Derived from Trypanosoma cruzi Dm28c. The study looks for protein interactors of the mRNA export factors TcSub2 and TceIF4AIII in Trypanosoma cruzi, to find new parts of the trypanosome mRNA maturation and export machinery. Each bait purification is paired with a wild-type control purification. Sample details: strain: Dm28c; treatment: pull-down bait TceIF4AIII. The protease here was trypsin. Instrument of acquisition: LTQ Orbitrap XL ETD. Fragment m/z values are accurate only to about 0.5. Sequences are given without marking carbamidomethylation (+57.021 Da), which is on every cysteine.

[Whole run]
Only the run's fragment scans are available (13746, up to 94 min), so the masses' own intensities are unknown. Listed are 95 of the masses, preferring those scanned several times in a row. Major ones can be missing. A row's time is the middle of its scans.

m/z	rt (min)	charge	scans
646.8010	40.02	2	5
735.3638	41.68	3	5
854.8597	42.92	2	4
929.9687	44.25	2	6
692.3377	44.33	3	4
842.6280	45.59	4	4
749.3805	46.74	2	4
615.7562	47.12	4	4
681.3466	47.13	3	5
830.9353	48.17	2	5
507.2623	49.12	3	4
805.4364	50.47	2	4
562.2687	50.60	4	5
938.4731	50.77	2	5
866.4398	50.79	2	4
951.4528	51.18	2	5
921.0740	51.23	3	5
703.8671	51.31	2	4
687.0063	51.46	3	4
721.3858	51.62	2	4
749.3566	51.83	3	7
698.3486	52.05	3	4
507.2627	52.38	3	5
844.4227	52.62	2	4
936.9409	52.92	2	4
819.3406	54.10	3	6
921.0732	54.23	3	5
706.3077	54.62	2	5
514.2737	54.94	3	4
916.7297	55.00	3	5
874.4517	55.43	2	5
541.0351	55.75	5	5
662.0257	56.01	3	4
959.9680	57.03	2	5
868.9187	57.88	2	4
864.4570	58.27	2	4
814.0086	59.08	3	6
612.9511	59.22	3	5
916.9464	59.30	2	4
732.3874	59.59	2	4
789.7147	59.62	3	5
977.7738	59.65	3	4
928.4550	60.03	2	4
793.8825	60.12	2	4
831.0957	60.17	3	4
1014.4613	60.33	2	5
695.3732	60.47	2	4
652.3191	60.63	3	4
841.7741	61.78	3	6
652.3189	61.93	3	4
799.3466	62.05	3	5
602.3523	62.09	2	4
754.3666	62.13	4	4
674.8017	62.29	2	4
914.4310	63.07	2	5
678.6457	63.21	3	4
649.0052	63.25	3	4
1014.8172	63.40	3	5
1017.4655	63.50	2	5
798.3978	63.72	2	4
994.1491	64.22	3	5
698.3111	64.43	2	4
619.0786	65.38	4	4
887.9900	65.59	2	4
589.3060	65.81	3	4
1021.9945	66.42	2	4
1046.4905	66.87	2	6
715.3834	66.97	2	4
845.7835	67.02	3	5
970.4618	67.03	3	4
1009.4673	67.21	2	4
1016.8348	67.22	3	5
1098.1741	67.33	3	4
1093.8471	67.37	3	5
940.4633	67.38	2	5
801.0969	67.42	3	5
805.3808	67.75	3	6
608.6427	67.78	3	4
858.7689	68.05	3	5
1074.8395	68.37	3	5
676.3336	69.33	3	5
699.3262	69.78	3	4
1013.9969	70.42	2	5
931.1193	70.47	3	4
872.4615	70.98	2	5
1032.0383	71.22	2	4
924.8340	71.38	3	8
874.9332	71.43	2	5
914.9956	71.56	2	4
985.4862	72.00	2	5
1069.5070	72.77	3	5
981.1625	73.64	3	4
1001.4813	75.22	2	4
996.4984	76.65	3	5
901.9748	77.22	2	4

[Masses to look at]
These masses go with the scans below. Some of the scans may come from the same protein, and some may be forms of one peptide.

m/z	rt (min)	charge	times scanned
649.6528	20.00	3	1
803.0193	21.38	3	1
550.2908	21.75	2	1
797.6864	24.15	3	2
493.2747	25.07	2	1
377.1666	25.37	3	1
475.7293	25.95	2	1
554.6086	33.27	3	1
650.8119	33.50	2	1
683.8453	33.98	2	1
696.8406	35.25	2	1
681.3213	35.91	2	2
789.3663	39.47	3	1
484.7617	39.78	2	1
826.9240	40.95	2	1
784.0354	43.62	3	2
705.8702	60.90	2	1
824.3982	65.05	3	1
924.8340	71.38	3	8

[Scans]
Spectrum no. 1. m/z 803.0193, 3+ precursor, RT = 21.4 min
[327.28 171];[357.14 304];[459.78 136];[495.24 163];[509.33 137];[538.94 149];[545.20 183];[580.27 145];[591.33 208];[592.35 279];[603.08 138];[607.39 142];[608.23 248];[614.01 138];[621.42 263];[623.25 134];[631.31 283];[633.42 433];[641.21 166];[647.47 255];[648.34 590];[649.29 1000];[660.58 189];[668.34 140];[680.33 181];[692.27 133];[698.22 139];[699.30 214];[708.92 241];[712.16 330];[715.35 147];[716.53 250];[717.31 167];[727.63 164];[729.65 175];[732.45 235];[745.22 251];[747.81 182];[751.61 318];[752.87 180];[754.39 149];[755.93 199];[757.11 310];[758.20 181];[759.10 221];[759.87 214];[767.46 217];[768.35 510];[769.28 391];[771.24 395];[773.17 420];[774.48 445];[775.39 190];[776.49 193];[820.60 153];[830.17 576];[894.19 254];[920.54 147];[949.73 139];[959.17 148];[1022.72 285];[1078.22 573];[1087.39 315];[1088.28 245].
Rank 1: SM[+15.9949]EQEQAPERENETVSQENR (prob. 0.90)
Protein: Uncharacterized protein (TCDM_01305, V5BUH4)
Annotated peaks:
m/z 830.17: y14 2+
m/z 633.42: y5
m/z 1087.39: y18 2+
m/z 1022.72: y17 2+
m/z 894.19: y15 2+
m/z 732.45: y6
m/z 538.94: y9 2+

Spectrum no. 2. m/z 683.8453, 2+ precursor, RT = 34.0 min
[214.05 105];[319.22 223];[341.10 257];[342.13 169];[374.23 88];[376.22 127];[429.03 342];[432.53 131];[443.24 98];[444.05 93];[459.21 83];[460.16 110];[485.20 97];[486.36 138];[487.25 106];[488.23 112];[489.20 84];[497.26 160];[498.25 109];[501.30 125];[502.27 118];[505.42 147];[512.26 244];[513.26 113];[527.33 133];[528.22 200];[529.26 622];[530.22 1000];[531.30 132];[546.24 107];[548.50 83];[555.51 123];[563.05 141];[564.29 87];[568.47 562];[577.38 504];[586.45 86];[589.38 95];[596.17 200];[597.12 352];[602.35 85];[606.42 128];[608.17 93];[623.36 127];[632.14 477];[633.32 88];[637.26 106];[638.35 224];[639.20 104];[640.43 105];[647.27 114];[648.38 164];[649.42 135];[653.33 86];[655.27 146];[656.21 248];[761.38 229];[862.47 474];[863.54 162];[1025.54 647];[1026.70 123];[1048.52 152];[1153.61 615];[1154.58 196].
Rank 1: NVQYTEEAITAK (prob. 0.99)
Protein: Inositol-3-phosphate synthase (TCDM_08270, V5B836)
Annotated peaks:
m/z 1025.54: y9
m/z 1153.61: y10
m/z 568.47: y10-H2O 2+
m/z 577.38: y10 2+
m/z 862.47: y8
m/z 761.38: y7
m/z 319.22: y3
m/z 1154.58: y10 13C
m/z 863.54: y8 13C
m/z 1048.52: b9
m/z 486.36: y5-NH3
m/z 606.42: b5
m/z 1026.70: y9 13C
m/z 488.23: b4-NH3
m/z 214.05: b2
m/z 589.38: b5-NH3

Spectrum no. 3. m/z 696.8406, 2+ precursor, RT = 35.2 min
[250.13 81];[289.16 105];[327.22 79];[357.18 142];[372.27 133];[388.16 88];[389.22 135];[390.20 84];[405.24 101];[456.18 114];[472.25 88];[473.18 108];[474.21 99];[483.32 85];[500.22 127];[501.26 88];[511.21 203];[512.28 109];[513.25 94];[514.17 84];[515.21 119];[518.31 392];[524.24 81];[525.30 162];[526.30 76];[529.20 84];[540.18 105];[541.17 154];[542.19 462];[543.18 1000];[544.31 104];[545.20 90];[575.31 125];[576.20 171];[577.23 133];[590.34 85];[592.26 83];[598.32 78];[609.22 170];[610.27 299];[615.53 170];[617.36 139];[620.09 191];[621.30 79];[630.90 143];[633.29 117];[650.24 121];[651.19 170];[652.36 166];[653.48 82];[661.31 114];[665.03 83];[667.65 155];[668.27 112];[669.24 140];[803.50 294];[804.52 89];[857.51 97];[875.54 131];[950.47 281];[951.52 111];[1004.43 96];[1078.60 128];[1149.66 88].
Rank 1: GSVAQFDAVEQNK (prob. 0.99)
Protein: ABC transporter (TCDM_08166, V5D8T8)
Annotated peaks:
m/z 518.31: y4
m/z 803.50: y7
m/z 950.47: y8
m/z 617.36: y5
m/z 389.22: y3
m/z 372.27: y3-NH3
m/z 875.54: b9
m/z 1078.60: y9
m/z 575.31: y10 2+
m/z 951.52: y8 13C
m/z 857.51: b9-H2O
m/z 1004.43: b10
m/z 804.52: y7 13C
m/z 1149.66: y10
m/z 590.34: b6

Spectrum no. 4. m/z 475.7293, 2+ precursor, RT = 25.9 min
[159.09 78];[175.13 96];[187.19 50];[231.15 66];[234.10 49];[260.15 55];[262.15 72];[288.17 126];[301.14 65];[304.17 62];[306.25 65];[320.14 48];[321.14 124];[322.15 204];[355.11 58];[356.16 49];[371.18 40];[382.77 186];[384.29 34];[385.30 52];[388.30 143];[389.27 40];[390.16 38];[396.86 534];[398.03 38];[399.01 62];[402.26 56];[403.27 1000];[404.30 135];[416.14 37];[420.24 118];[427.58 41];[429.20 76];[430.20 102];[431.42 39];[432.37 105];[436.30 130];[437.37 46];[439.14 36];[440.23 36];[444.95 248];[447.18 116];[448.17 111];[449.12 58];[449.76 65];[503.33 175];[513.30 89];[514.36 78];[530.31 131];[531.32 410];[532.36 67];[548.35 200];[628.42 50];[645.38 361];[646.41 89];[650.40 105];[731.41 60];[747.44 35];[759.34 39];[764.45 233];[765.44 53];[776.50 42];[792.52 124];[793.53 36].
Rank 1: GTFNQPMR (prob. 0.99)
Protein: Uncharacterized protein (TCDM_01305, V5BUH4)
Annotated peaks:
m/z 403.27: y3
m/z 396.86: y6 2+
m/z 531.32: y4
m/z 645.38: y5
m/z 548.35: b5
m/z 404.30: y3 13C
m/z 530.31: b5-H2O
m/z 288.17: b3-H2O or y2-H2O
m/z 792.52: y6
m/z 420.24: b4
m/z 447.18: y7 2+
m/z 175.13: y1
m/z 513.30: y4-H2O
m/z 646.41: y5 13C
m/z 159.09: b2
m/z 532.36: y4 13C
m/z 402.26: b4-H2O
m/z 385.30: y3-H2O
m/z 776.50: b7
m/z 759.34: b7-NH3
m/z 793.53: y6 13C

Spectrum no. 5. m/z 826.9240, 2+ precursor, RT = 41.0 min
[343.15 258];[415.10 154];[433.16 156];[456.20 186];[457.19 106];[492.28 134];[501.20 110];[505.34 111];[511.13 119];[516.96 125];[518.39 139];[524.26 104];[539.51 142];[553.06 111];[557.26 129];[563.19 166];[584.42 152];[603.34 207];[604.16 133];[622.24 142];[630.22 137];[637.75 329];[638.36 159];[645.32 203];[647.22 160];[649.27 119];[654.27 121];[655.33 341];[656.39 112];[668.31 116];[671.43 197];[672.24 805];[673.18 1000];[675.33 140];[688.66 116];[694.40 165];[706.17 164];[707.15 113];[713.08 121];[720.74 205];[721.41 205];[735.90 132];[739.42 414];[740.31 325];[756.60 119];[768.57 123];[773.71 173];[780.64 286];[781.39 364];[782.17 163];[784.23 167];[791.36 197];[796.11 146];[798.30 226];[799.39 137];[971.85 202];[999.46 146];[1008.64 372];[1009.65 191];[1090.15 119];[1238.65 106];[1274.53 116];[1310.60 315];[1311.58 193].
Rank 1: IVMADDPQQAQLPAR (prob. 0.90); LVMADDPQQAQLPAR (prob. 0.10)
I/L variants: identical fragment masses.
Protein: G10 protein (TCDM_06572, V5AWF3)
Annotated peaks (top candidate):
m/z 1008.64: y9
m/z 655.33: y6
m/z 1310.60: b12
m/z 343.15: y3
m/z 645.32: b6
m/z 1311.58: b12 13C
m/z 1009.65: y9 13C
m/z 456.20: y4 or y8 2+
m/z 638.36: y6-NH3
m/z 415.10: b4
m/z 584.42: y5
m/z 656.39: y6 13C
m/z 1238.65: y11

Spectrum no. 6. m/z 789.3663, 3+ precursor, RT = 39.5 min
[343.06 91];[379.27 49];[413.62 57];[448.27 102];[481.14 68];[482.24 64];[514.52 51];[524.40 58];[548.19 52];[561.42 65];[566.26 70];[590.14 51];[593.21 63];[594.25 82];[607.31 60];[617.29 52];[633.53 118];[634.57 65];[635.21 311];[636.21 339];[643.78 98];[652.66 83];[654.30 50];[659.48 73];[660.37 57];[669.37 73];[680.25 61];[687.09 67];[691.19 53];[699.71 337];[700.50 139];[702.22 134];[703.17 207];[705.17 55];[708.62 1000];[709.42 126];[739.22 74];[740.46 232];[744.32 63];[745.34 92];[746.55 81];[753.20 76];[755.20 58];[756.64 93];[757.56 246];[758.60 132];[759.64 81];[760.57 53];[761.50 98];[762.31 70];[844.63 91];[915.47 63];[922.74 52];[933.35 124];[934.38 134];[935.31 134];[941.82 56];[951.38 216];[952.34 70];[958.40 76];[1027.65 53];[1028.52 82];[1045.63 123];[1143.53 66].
Rank 1: DSNTSNM[+15.9949]GQPSSVSNSPVLTATR (prob. 0.90)
Protein: Uncharacterized protein (TCDM_01305, V5BUH4)
Annotated peaks:
m/z 708.62: y14 2+
m/z 699.71: y14-H2O 2+
m/z 757.56: y7
m/z 740.46: y7-NH3
m/z 951.38: b9
m/z 934.38: b9-NH3
m/z 758.60: y7 13C
m/z 933.35: b9-H2O
m/z 1045.63: y10
m/z 448.27: y4
m/z 844.63: y8
m/z 1028.52: y10-NH3
m/z 952.34: b9 13C
m/z 561.42: y5
m/z 1027.65: y10-H2O
m/z 379.27: y7 2+

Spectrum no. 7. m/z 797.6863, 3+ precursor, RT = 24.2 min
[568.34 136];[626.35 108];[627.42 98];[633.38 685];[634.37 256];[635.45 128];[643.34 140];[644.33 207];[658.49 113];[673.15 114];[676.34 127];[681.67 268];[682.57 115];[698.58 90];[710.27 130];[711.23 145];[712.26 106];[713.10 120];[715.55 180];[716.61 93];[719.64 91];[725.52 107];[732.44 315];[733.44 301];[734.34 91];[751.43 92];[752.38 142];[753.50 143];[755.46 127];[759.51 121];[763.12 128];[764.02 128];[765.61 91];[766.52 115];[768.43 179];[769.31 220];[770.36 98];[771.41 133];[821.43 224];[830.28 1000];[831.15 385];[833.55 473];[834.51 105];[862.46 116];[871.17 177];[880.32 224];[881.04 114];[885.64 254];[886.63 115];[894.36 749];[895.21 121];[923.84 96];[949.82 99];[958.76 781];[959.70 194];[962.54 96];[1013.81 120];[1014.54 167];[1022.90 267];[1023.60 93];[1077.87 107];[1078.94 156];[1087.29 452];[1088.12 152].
Against scan 1, this peptide measures about 16.00 Da lighter. Shared peaks include scan 1's y5, y6, y15 2+ and y18 2+.
Rank 1: SMEQEQAPERENETVSQENR (prob. 0.99)
Protein: Uncharacterized protein (TCDM_01305, V5BUH4)
Annotated peaks:
m/z 830.28: y14 2+ or b14 2+
m/z 958.76: y16 2+
m/z 894.36: y15 2+
m/z 633.38: y5
m/z 833.55: y7
m/z 1087.29: y18 2+
m/z 732.44: y6
m/z 681.67: y11 2+
m/z 634.37: y5 13C
m/z 658.49: b11 2+
m/z 834.51: y7 13C
m/z 962.54: y8

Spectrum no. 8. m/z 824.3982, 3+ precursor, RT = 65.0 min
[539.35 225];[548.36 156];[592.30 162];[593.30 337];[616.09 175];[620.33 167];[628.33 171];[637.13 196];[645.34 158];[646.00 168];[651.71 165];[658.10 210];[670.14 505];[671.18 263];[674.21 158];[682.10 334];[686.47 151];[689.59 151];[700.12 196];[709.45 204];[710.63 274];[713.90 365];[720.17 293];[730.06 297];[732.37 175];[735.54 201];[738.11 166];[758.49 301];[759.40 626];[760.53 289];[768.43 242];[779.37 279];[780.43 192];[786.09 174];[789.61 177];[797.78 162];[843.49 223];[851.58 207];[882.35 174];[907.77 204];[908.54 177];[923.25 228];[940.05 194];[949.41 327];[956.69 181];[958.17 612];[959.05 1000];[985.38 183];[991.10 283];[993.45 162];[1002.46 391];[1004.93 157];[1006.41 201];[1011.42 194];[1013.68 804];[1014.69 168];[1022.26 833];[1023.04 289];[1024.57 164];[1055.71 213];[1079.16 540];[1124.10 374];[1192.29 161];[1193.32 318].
Rank 1: AEVNEPVTPSSASSLESDDQIAPK (prob. 0.60)
Protein: a variant or close relative of ABC transporter (TCDM_08166, V5D8T8), if the peptide is right
Annotated peaks:
m/z 1022.26: b20 2+
m/z 1013.68: b20-H2O 2+
m/z 1079.16: b21 2+
m/z 1002.46: y9
m/z 949.41: b19-H2O 2+
m/z 539.35: y5-NH3
m/z 843.49: b17 2+
m/z 735.54: b15 2+
m/z 1024.57: b10
m/z 645.34: y12 2+

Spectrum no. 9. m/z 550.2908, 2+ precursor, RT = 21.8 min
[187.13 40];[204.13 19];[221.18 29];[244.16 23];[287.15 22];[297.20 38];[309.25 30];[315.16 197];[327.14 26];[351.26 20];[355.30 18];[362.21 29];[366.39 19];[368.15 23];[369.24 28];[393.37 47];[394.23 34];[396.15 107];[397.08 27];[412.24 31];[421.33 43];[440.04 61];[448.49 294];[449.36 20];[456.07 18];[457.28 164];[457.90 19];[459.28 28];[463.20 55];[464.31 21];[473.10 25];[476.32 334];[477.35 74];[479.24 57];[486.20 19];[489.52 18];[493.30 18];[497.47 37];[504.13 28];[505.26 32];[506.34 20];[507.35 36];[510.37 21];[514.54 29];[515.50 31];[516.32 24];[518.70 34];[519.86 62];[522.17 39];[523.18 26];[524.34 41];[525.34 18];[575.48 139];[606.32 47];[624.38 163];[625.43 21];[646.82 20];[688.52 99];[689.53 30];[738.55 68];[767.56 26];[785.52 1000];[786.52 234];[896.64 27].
Rank 1: ADQPLVNNTK (prob. 0.99)
Protein: Uncharacterized protein (TCDM_01305, V5BUH4)
Annotated peaks:
m/z 785.52: y7
m/z 476.32: y4
m/z 448.49: y8-H2O 2+
m/z 786.52: y7 13C
m/z 315.16: b3
m/z 457.28: y8 2+
m/z 624.38: b6
m/z 575.48: y5
m/z 688.52: y6
m/z 477.35: y4 13C
m/z 738.55: b7
m/z 606.32: b6-H2O
m/z 187.13: b2
m/z 297.20: b3-H2O
m/z 507.35: b5-H2O
m/z 412.24: b4
m/z 689.53: y6 13C
m/z 362.21: y3
m/z 459.28: y4-NH3
m/z 896.64: y8-NH3
m/z 767.56: y7-H2O
m/z 287.15: a3
m/z 625.43: b6 13C

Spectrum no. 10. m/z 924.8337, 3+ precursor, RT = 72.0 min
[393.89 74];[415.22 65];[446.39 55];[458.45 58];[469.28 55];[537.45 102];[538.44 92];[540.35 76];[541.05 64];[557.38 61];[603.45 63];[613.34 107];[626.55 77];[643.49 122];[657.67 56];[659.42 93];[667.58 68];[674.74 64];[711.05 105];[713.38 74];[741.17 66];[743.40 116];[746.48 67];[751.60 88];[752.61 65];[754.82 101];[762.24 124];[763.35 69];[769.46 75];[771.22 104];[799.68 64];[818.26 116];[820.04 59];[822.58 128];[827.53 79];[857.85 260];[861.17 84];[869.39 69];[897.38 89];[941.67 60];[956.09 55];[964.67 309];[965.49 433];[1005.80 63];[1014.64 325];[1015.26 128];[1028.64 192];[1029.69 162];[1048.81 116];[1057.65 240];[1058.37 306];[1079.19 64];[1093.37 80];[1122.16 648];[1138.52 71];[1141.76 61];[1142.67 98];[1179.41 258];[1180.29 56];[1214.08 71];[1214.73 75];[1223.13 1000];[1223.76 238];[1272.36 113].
Rank 1: ASAVSDGASVLTAVTTTVLPAVSHPPAPR (prob. 0.90)
Protein: Uncharacterized protein (TCDM_01305, V5BUH4)
Annotated peaks:
m/z 1223.13: y25 2+
m/z 964.67: y19 2+
m/z 857.85: y17 2+
m/z 1179.41: y24 2+
m/z 1057.65: y21 2+
m/z 1223.76: y12-NH3
m/z 1028.64: y10
m/z 643.49: y19 3+
m/z 743.40: y7-H2O
m/z 1048.81: y21-H2O 2+
m/z 1272.36: y26 2+
m/z 537.45: y5
m/z 659.42: b8
m/z 1093.37: y22 2+
m/z 746.48: b9
m/z 1141.76: y11

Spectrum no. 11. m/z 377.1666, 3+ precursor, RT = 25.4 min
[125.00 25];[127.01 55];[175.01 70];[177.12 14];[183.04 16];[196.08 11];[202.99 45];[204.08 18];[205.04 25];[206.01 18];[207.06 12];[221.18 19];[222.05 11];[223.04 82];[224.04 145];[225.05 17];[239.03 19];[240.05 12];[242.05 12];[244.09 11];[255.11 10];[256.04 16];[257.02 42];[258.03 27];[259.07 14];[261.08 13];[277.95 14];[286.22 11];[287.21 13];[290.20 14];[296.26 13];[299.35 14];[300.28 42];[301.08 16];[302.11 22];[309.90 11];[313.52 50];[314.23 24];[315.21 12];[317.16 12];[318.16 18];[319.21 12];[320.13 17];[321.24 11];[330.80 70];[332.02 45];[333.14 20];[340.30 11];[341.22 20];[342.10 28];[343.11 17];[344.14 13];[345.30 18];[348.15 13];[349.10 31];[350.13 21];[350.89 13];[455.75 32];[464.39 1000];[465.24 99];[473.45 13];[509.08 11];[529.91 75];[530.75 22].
Rank 1: AMWDAHENR (prob. 0.75)
Protein: Uncharacterized protein (TCDM_01305, V5BUH4), if the peptide is right
Annotated peaks:
m/z 464.39: y7 2+
m/z 529.91: y8 2+
m/z 202.99: b2

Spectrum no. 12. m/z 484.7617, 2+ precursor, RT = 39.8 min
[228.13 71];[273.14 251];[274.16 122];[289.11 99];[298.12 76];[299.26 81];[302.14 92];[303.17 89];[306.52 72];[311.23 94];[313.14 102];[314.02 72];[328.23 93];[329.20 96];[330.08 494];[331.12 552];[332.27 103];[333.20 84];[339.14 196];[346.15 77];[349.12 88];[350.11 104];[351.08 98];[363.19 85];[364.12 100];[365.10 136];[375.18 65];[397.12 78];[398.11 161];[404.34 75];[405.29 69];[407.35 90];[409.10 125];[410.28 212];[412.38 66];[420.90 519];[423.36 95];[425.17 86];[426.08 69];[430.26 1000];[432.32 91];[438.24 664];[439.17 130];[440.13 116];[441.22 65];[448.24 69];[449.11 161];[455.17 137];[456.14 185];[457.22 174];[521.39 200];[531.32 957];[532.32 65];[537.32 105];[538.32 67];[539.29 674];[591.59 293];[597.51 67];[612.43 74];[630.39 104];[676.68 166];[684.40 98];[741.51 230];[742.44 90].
Rank 1: [-17.0265]-QNLVTPASR (prob. 0.95)
Protein: Uncharacterized protein (TCDM_01305, V5BUH4)
Annotated peaks:
m/z 430.26: y4
m/z 531.32: y5
m/z 539.29: b5
m/z 438.24: b4
m/z 339.14: b3
m/z 439.17: b4 13C
m/z 630.39: y6
m/z 311.23: a3
m/z 333.20: y3
m/z 612.43: y6-H2O
m/z 412.38: y4-H2O
m/z 532.32: y5 13C

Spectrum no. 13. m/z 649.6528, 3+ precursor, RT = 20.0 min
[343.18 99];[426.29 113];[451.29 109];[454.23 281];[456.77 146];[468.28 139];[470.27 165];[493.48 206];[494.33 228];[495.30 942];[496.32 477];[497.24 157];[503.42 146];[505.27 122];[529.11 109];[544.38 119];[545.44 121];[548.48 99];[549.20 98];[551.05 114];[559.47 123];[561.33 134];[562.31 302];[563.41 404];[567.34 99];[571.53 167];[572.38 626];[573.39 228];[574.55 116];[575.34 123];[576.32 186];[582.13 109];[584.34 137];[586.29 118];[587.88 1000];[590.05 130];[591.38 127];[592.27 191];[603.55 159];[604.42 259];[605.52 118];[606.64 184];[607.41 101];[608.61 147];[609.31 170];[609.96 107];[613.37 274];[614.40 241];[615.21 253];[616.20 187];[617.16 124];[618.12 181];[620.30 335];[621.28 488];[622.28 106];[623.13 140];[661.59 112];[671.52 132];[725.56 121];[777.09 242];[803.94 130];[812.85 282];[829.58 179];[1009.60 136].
Rank 1: unknown

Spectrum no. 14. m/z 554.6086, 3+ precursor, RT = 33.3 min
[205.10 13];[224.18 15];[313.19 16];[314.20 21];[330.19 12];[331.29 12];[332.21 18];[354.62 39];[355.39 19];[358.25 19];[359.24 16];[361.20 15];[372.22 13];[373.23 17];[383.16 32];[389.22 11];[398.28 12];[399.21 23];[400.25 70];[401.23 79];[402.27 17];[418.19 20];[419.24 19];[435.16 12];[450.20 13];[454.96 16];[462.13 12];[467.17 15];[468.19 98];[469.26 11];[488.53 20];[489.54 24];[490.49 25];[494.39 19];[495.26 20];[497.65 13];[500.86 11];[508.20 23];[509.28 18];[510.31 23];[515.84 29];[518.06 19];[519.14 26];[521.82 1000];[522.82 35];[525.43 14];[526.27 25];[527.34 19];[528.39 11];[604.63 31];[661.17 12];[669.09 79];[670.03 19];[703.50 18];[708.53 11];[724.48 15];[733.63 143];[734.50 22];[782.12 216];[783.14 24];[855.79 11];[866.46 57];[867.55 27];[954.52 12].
Rank 1: VPEEDIAAEYGGQKR (prob. 0.50); VPEEDLAAEYGGQKR (prob. 0.50)
I/L variants: identical fragment masses.
Protein: Uncharacterized protein (TCDM_01305, V5BUH4)
Annotated peaks (top candidate):
m/z 521.82: y14 3+
m/z 782.12: y14 2+
m/z 733.63: y13 2+
m/z 669.09: y12 2+
m/z 604.63: y11 2+
m/z 490.49: y9 2+

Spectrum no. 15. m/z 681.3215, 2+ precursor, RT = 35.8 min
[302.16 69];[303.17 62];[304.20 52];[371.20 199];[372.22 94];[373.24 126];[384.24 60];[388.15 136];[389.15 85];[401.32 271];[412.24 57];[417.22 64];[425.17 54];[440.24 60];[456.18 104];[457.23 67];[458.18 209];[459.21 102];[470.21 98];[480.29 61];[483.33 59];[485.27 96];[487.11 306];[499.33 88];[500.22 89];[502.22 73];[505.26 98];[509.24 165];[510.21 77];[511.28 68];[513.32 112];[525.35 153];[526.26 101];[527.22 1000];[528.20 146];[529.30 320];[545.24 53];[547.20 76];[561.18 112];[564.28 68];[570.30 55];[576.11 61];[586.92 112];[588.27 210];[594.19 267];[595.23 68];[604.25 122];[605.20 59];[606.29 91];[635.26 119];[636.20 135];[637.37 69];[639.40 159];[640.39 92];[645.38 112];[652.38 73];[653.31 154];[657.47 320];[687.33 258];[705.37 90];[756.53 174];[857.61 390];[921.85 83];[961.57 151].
Rank 1: [+42.0106]-M[+15.9949]ESVTVQQPER (prob. 0.99)
Protein: Uncharacterized protein (TCDM_01305, V5BUH4)
Annotated peaks:
m/z 857.61: y7
m/z 529.30: y4
m/z 657.47: y5
m/z 401.32: y3
m/z 687.33: b6-H2O
m/z 588.27: b5-H2O
m/z 756.53: y6
m/z 639.40: y5-H2O
m/z 961.57: b8
m/z 388.15: b3-H2O
m/z 586.92: y10 2+
m/z 505.26: b4
m/z 606.29: b5
m/z 705.37: b6
m/z 302.16: b2-NH3
m/z 384.24: y3-NH3

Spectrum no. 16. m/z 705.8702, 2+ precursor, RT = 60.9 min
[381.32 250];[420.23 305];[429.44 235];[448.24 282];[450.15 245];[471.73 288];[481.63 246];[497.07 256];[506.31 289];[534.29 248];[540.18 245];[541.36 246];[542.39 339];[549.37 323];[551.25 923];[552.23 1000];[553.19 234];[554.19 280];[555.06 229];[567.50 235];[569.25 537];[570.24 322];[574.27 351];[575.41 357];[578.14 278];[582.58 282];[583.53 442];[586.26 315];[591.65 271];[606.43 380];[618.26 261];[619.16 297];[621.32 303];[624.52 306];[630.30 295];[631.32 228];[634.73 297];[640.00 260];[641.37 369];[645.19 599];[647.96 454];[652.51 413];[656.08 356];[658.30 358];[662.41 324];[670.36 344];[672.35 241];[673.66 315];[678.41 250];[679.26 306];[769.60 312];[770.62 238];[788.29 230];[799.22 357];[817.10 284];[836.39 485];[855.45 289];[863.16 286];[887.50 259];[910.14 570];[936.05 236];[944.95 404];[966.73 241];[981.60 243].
Rank 1: not identified

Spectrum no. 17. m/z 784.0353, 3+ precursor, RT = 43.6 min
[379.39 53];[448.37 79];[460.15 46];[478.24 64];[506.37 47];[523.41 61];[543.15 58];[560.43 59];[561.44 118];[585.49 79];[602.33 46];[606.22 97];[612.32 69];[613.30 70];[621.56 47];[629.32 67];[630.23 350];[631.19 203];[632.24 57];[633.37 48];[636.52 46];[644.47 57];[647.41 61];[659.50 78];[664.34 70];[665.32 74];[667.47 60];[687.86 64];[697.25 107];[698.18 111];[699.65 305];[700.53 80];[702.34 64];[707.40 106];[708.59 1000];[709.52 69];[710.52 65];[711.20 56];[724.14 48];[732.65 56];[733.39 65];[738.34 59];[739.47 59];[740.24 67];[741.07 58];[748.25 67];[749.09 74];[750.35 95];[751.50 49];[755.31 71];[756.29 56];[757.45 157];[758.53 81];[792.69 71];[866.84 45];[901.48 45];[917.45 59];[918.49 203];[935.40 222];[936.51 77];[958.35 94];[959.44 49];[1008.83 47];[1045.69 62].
Compared with scan 6, the neutral mass is about 15.99 Da lighter. The peaks in common include that scan's y4, y5, y7, y10 and y14 2+. Moved by the same mass: scan 6's b9 to 935.40.
Rank 1: DSNTSNMGQPSSVSNSPVLTATR (prob. 0.90)
Protein: Uncharacterized protein (TCDM_01305, V5BUH4)
Annotated peaks:
m/z 708.59: y14 2+
m/z 699.65: y14-H2O 2+
m/z 935.40: b9
m/z 918.49: b9-NH3
m/z 757.45: y7
m/z 561.44: y5
m/z 697.25: b14 2+
m/z 750.35: b7
m/z 958.35: y9 or y19-H2O 2+
m/z 758.53: y7 13C
m/z 448.37: y4
m/z 936.51: b9 13C
m/z 1045.69: y10
m/z 751.50: b7 13C

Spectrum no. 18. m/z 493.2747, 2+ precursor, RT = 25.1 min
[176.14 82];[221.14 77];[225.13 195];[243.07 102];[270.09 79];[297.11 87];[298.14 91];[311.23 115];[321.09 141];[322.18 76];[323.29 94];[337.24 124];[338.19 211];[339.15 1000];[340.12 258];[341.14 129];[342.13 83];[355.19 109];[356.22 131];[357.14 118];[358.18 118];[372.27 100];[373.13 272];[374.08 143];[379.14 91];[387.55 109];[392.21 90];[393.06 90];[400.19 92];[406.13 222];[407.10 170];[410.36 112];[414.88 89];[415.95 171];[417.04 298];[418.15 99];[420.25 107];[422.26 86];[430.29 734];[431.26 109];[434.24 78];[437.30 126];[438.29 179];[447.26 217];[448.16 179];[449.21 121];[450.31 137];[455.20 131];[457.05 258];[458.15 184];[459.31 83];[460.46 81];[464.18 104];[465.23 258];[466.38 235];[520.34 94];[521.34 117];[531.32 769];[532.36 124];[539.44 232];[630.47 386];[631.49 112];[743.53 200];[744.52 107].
Relative to scan 12, the neutral mass is about 17.03 Da heavier. Shared peaks include scan 12's y4, y5 and y6. Shifted by that mass: that scan's b3 to 356.22.
Rank 1: QNLVTPASR (prob. 0.95)
Protein: Uncharacterized protein (TCDM_01305, V5BUH4)
Annotated peaks:
m/z 339.15: b3-NH3
m/z 531.32: y5
m/z 430.29: y4
m/z 630.47: y6
m/z 338.19: b3-H2O
m/z 743.53: y7
m/z 225.13: b2-H2O
m/z 438.29: b4-NH3
m/z 356.22: b3
m/z 437.30: b4-H2O
m/z 532.36: y5 13C
m/z 631.49: y6 13C
m/z 431.26: y4 13C
m/z 744.52: y7 13C
m/z 243.07: b2

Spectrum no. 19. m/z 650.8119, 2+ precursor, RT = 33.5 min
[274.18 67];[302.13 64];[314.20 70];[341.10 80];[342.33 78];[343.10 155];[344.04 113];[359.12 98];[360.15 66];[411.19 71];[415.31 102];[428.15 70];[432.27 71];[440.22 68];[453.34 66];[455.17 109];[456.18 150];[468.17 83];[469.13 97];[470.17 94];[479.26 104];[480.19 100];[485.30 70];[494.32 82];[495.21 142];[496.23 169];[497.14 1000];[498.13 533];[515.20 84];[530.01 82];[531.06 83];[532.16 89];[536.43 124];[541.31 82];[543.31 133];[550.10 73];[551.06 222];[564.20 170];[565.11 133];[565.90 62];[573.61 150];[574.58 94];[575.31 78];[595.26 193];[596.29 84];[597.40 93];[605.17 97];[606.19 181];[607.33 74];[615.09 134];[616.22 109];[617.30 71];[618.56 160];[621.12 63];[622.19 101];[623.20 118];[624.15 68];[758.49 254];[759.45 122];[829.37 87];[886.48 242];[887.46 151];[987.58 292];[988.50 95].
Rank 1: AEITGAYYQER (prob. 0.99)
Protein: Kinesin-like protein (TCDM_08966, V5D733)
Annotated peaks:
m/z 987.58: y8
m/z 758.49: y5
m/z 886.48: y7
m/z 551.06: y9 2+
m/z 595.26: y4
m/z 887.46: y7 13C
m/z 543.31: b6
m/z 759.45: y5 13C
m/z 415.31: b4
m/z 988.50: y8 13C
m/z 829.37: y6
m/z 596.29: y4 13C
m/z 494.32: y8 2+
m/z 432.27: y3
m/z 314.20: b3

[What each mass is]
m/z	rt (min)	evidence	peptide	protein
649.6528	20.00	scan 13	not assigned	-
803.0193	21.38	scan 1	SM[+15.9949]EQEQAPERENETVSQENR	Uncharacterized protein (V5BUH4)
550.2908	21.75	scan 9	ADQPLVNNTK	Uncharacterized protein (V5BUH4)
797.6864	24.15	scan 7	SMEQEQAPERENETVSQENR	Uncharacterized protein (V5BUH4)
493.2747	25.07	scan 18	QNLVTPASR	Uncharacterized protein (V5BUH4)
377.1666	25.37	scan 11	AMWDAHENR (uncertain)	Uncharacterized protein (V5BUH4), if the peptide is right
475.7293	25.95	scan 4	GTFNQPMR	Uncharacterized protein (V5BUH4)
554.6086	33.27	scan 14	VPEEDIAAEYGGQKR (I or L uncertain)	Uncharacterized protein (V5BUH4)
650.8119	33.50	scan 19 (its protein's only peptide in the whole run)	AEITGAYYQER	Kinesin-like protein (V5D733) (rests on one peptide)
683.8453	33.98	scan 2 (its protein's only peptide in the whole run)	NVQYTEEAITAK	Inositol-3-phosphate synthase (V5B836) (rests on one peptide)
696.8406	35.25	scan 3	GSVAQFDAVEQNK	ABC transporter (V5D8T8)
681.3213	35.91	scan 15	[+42.0106]-M[+15.9949]ESVTVQQPER	Uncharacterized protein (V5BUH4)
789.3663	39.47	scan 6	DSNTSNM[+15.9949]GQPSSVSNSPVLTATR	Uncharacterized protein (V5BUH4)
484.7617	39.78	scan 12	[-17.0265]-QNLVTPASR	Uncharacterized protein (V5BUH4)
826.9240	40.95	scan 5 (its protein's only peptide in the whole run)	IVMADDPQQAQLPAR	G10 protein (V5AWF3) (rests on one peptide)
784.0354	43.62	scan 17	DSNTSNMGQPSSVSNSPVLTATR	Uncharacterized protein (V5BUH4)
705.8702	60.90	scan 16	not assigned	-
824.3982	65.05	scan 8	AEVNEPVTPSSASSLESDDQIAPK (uncertain)	a variant or close relative of ABC transporter (V5D8T8), if the peptide is right
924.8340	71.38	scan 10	ASAVSDGASVLTAVTTTVLPAVSHPPAPR	Uncharacterized protein (V5BUH4)

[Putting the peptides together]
- Scans 1, 4, 6, 7, 9, 10, 12, 14, 15, 17 and 18: 8 peptides of Uncharacterized protein (TCDM_01305, V5BUH4). These scans cover residues 1-11, 37-98, 256-275, 307-329 and 657-665 of its 724 residues. Scan 11 may belong here too.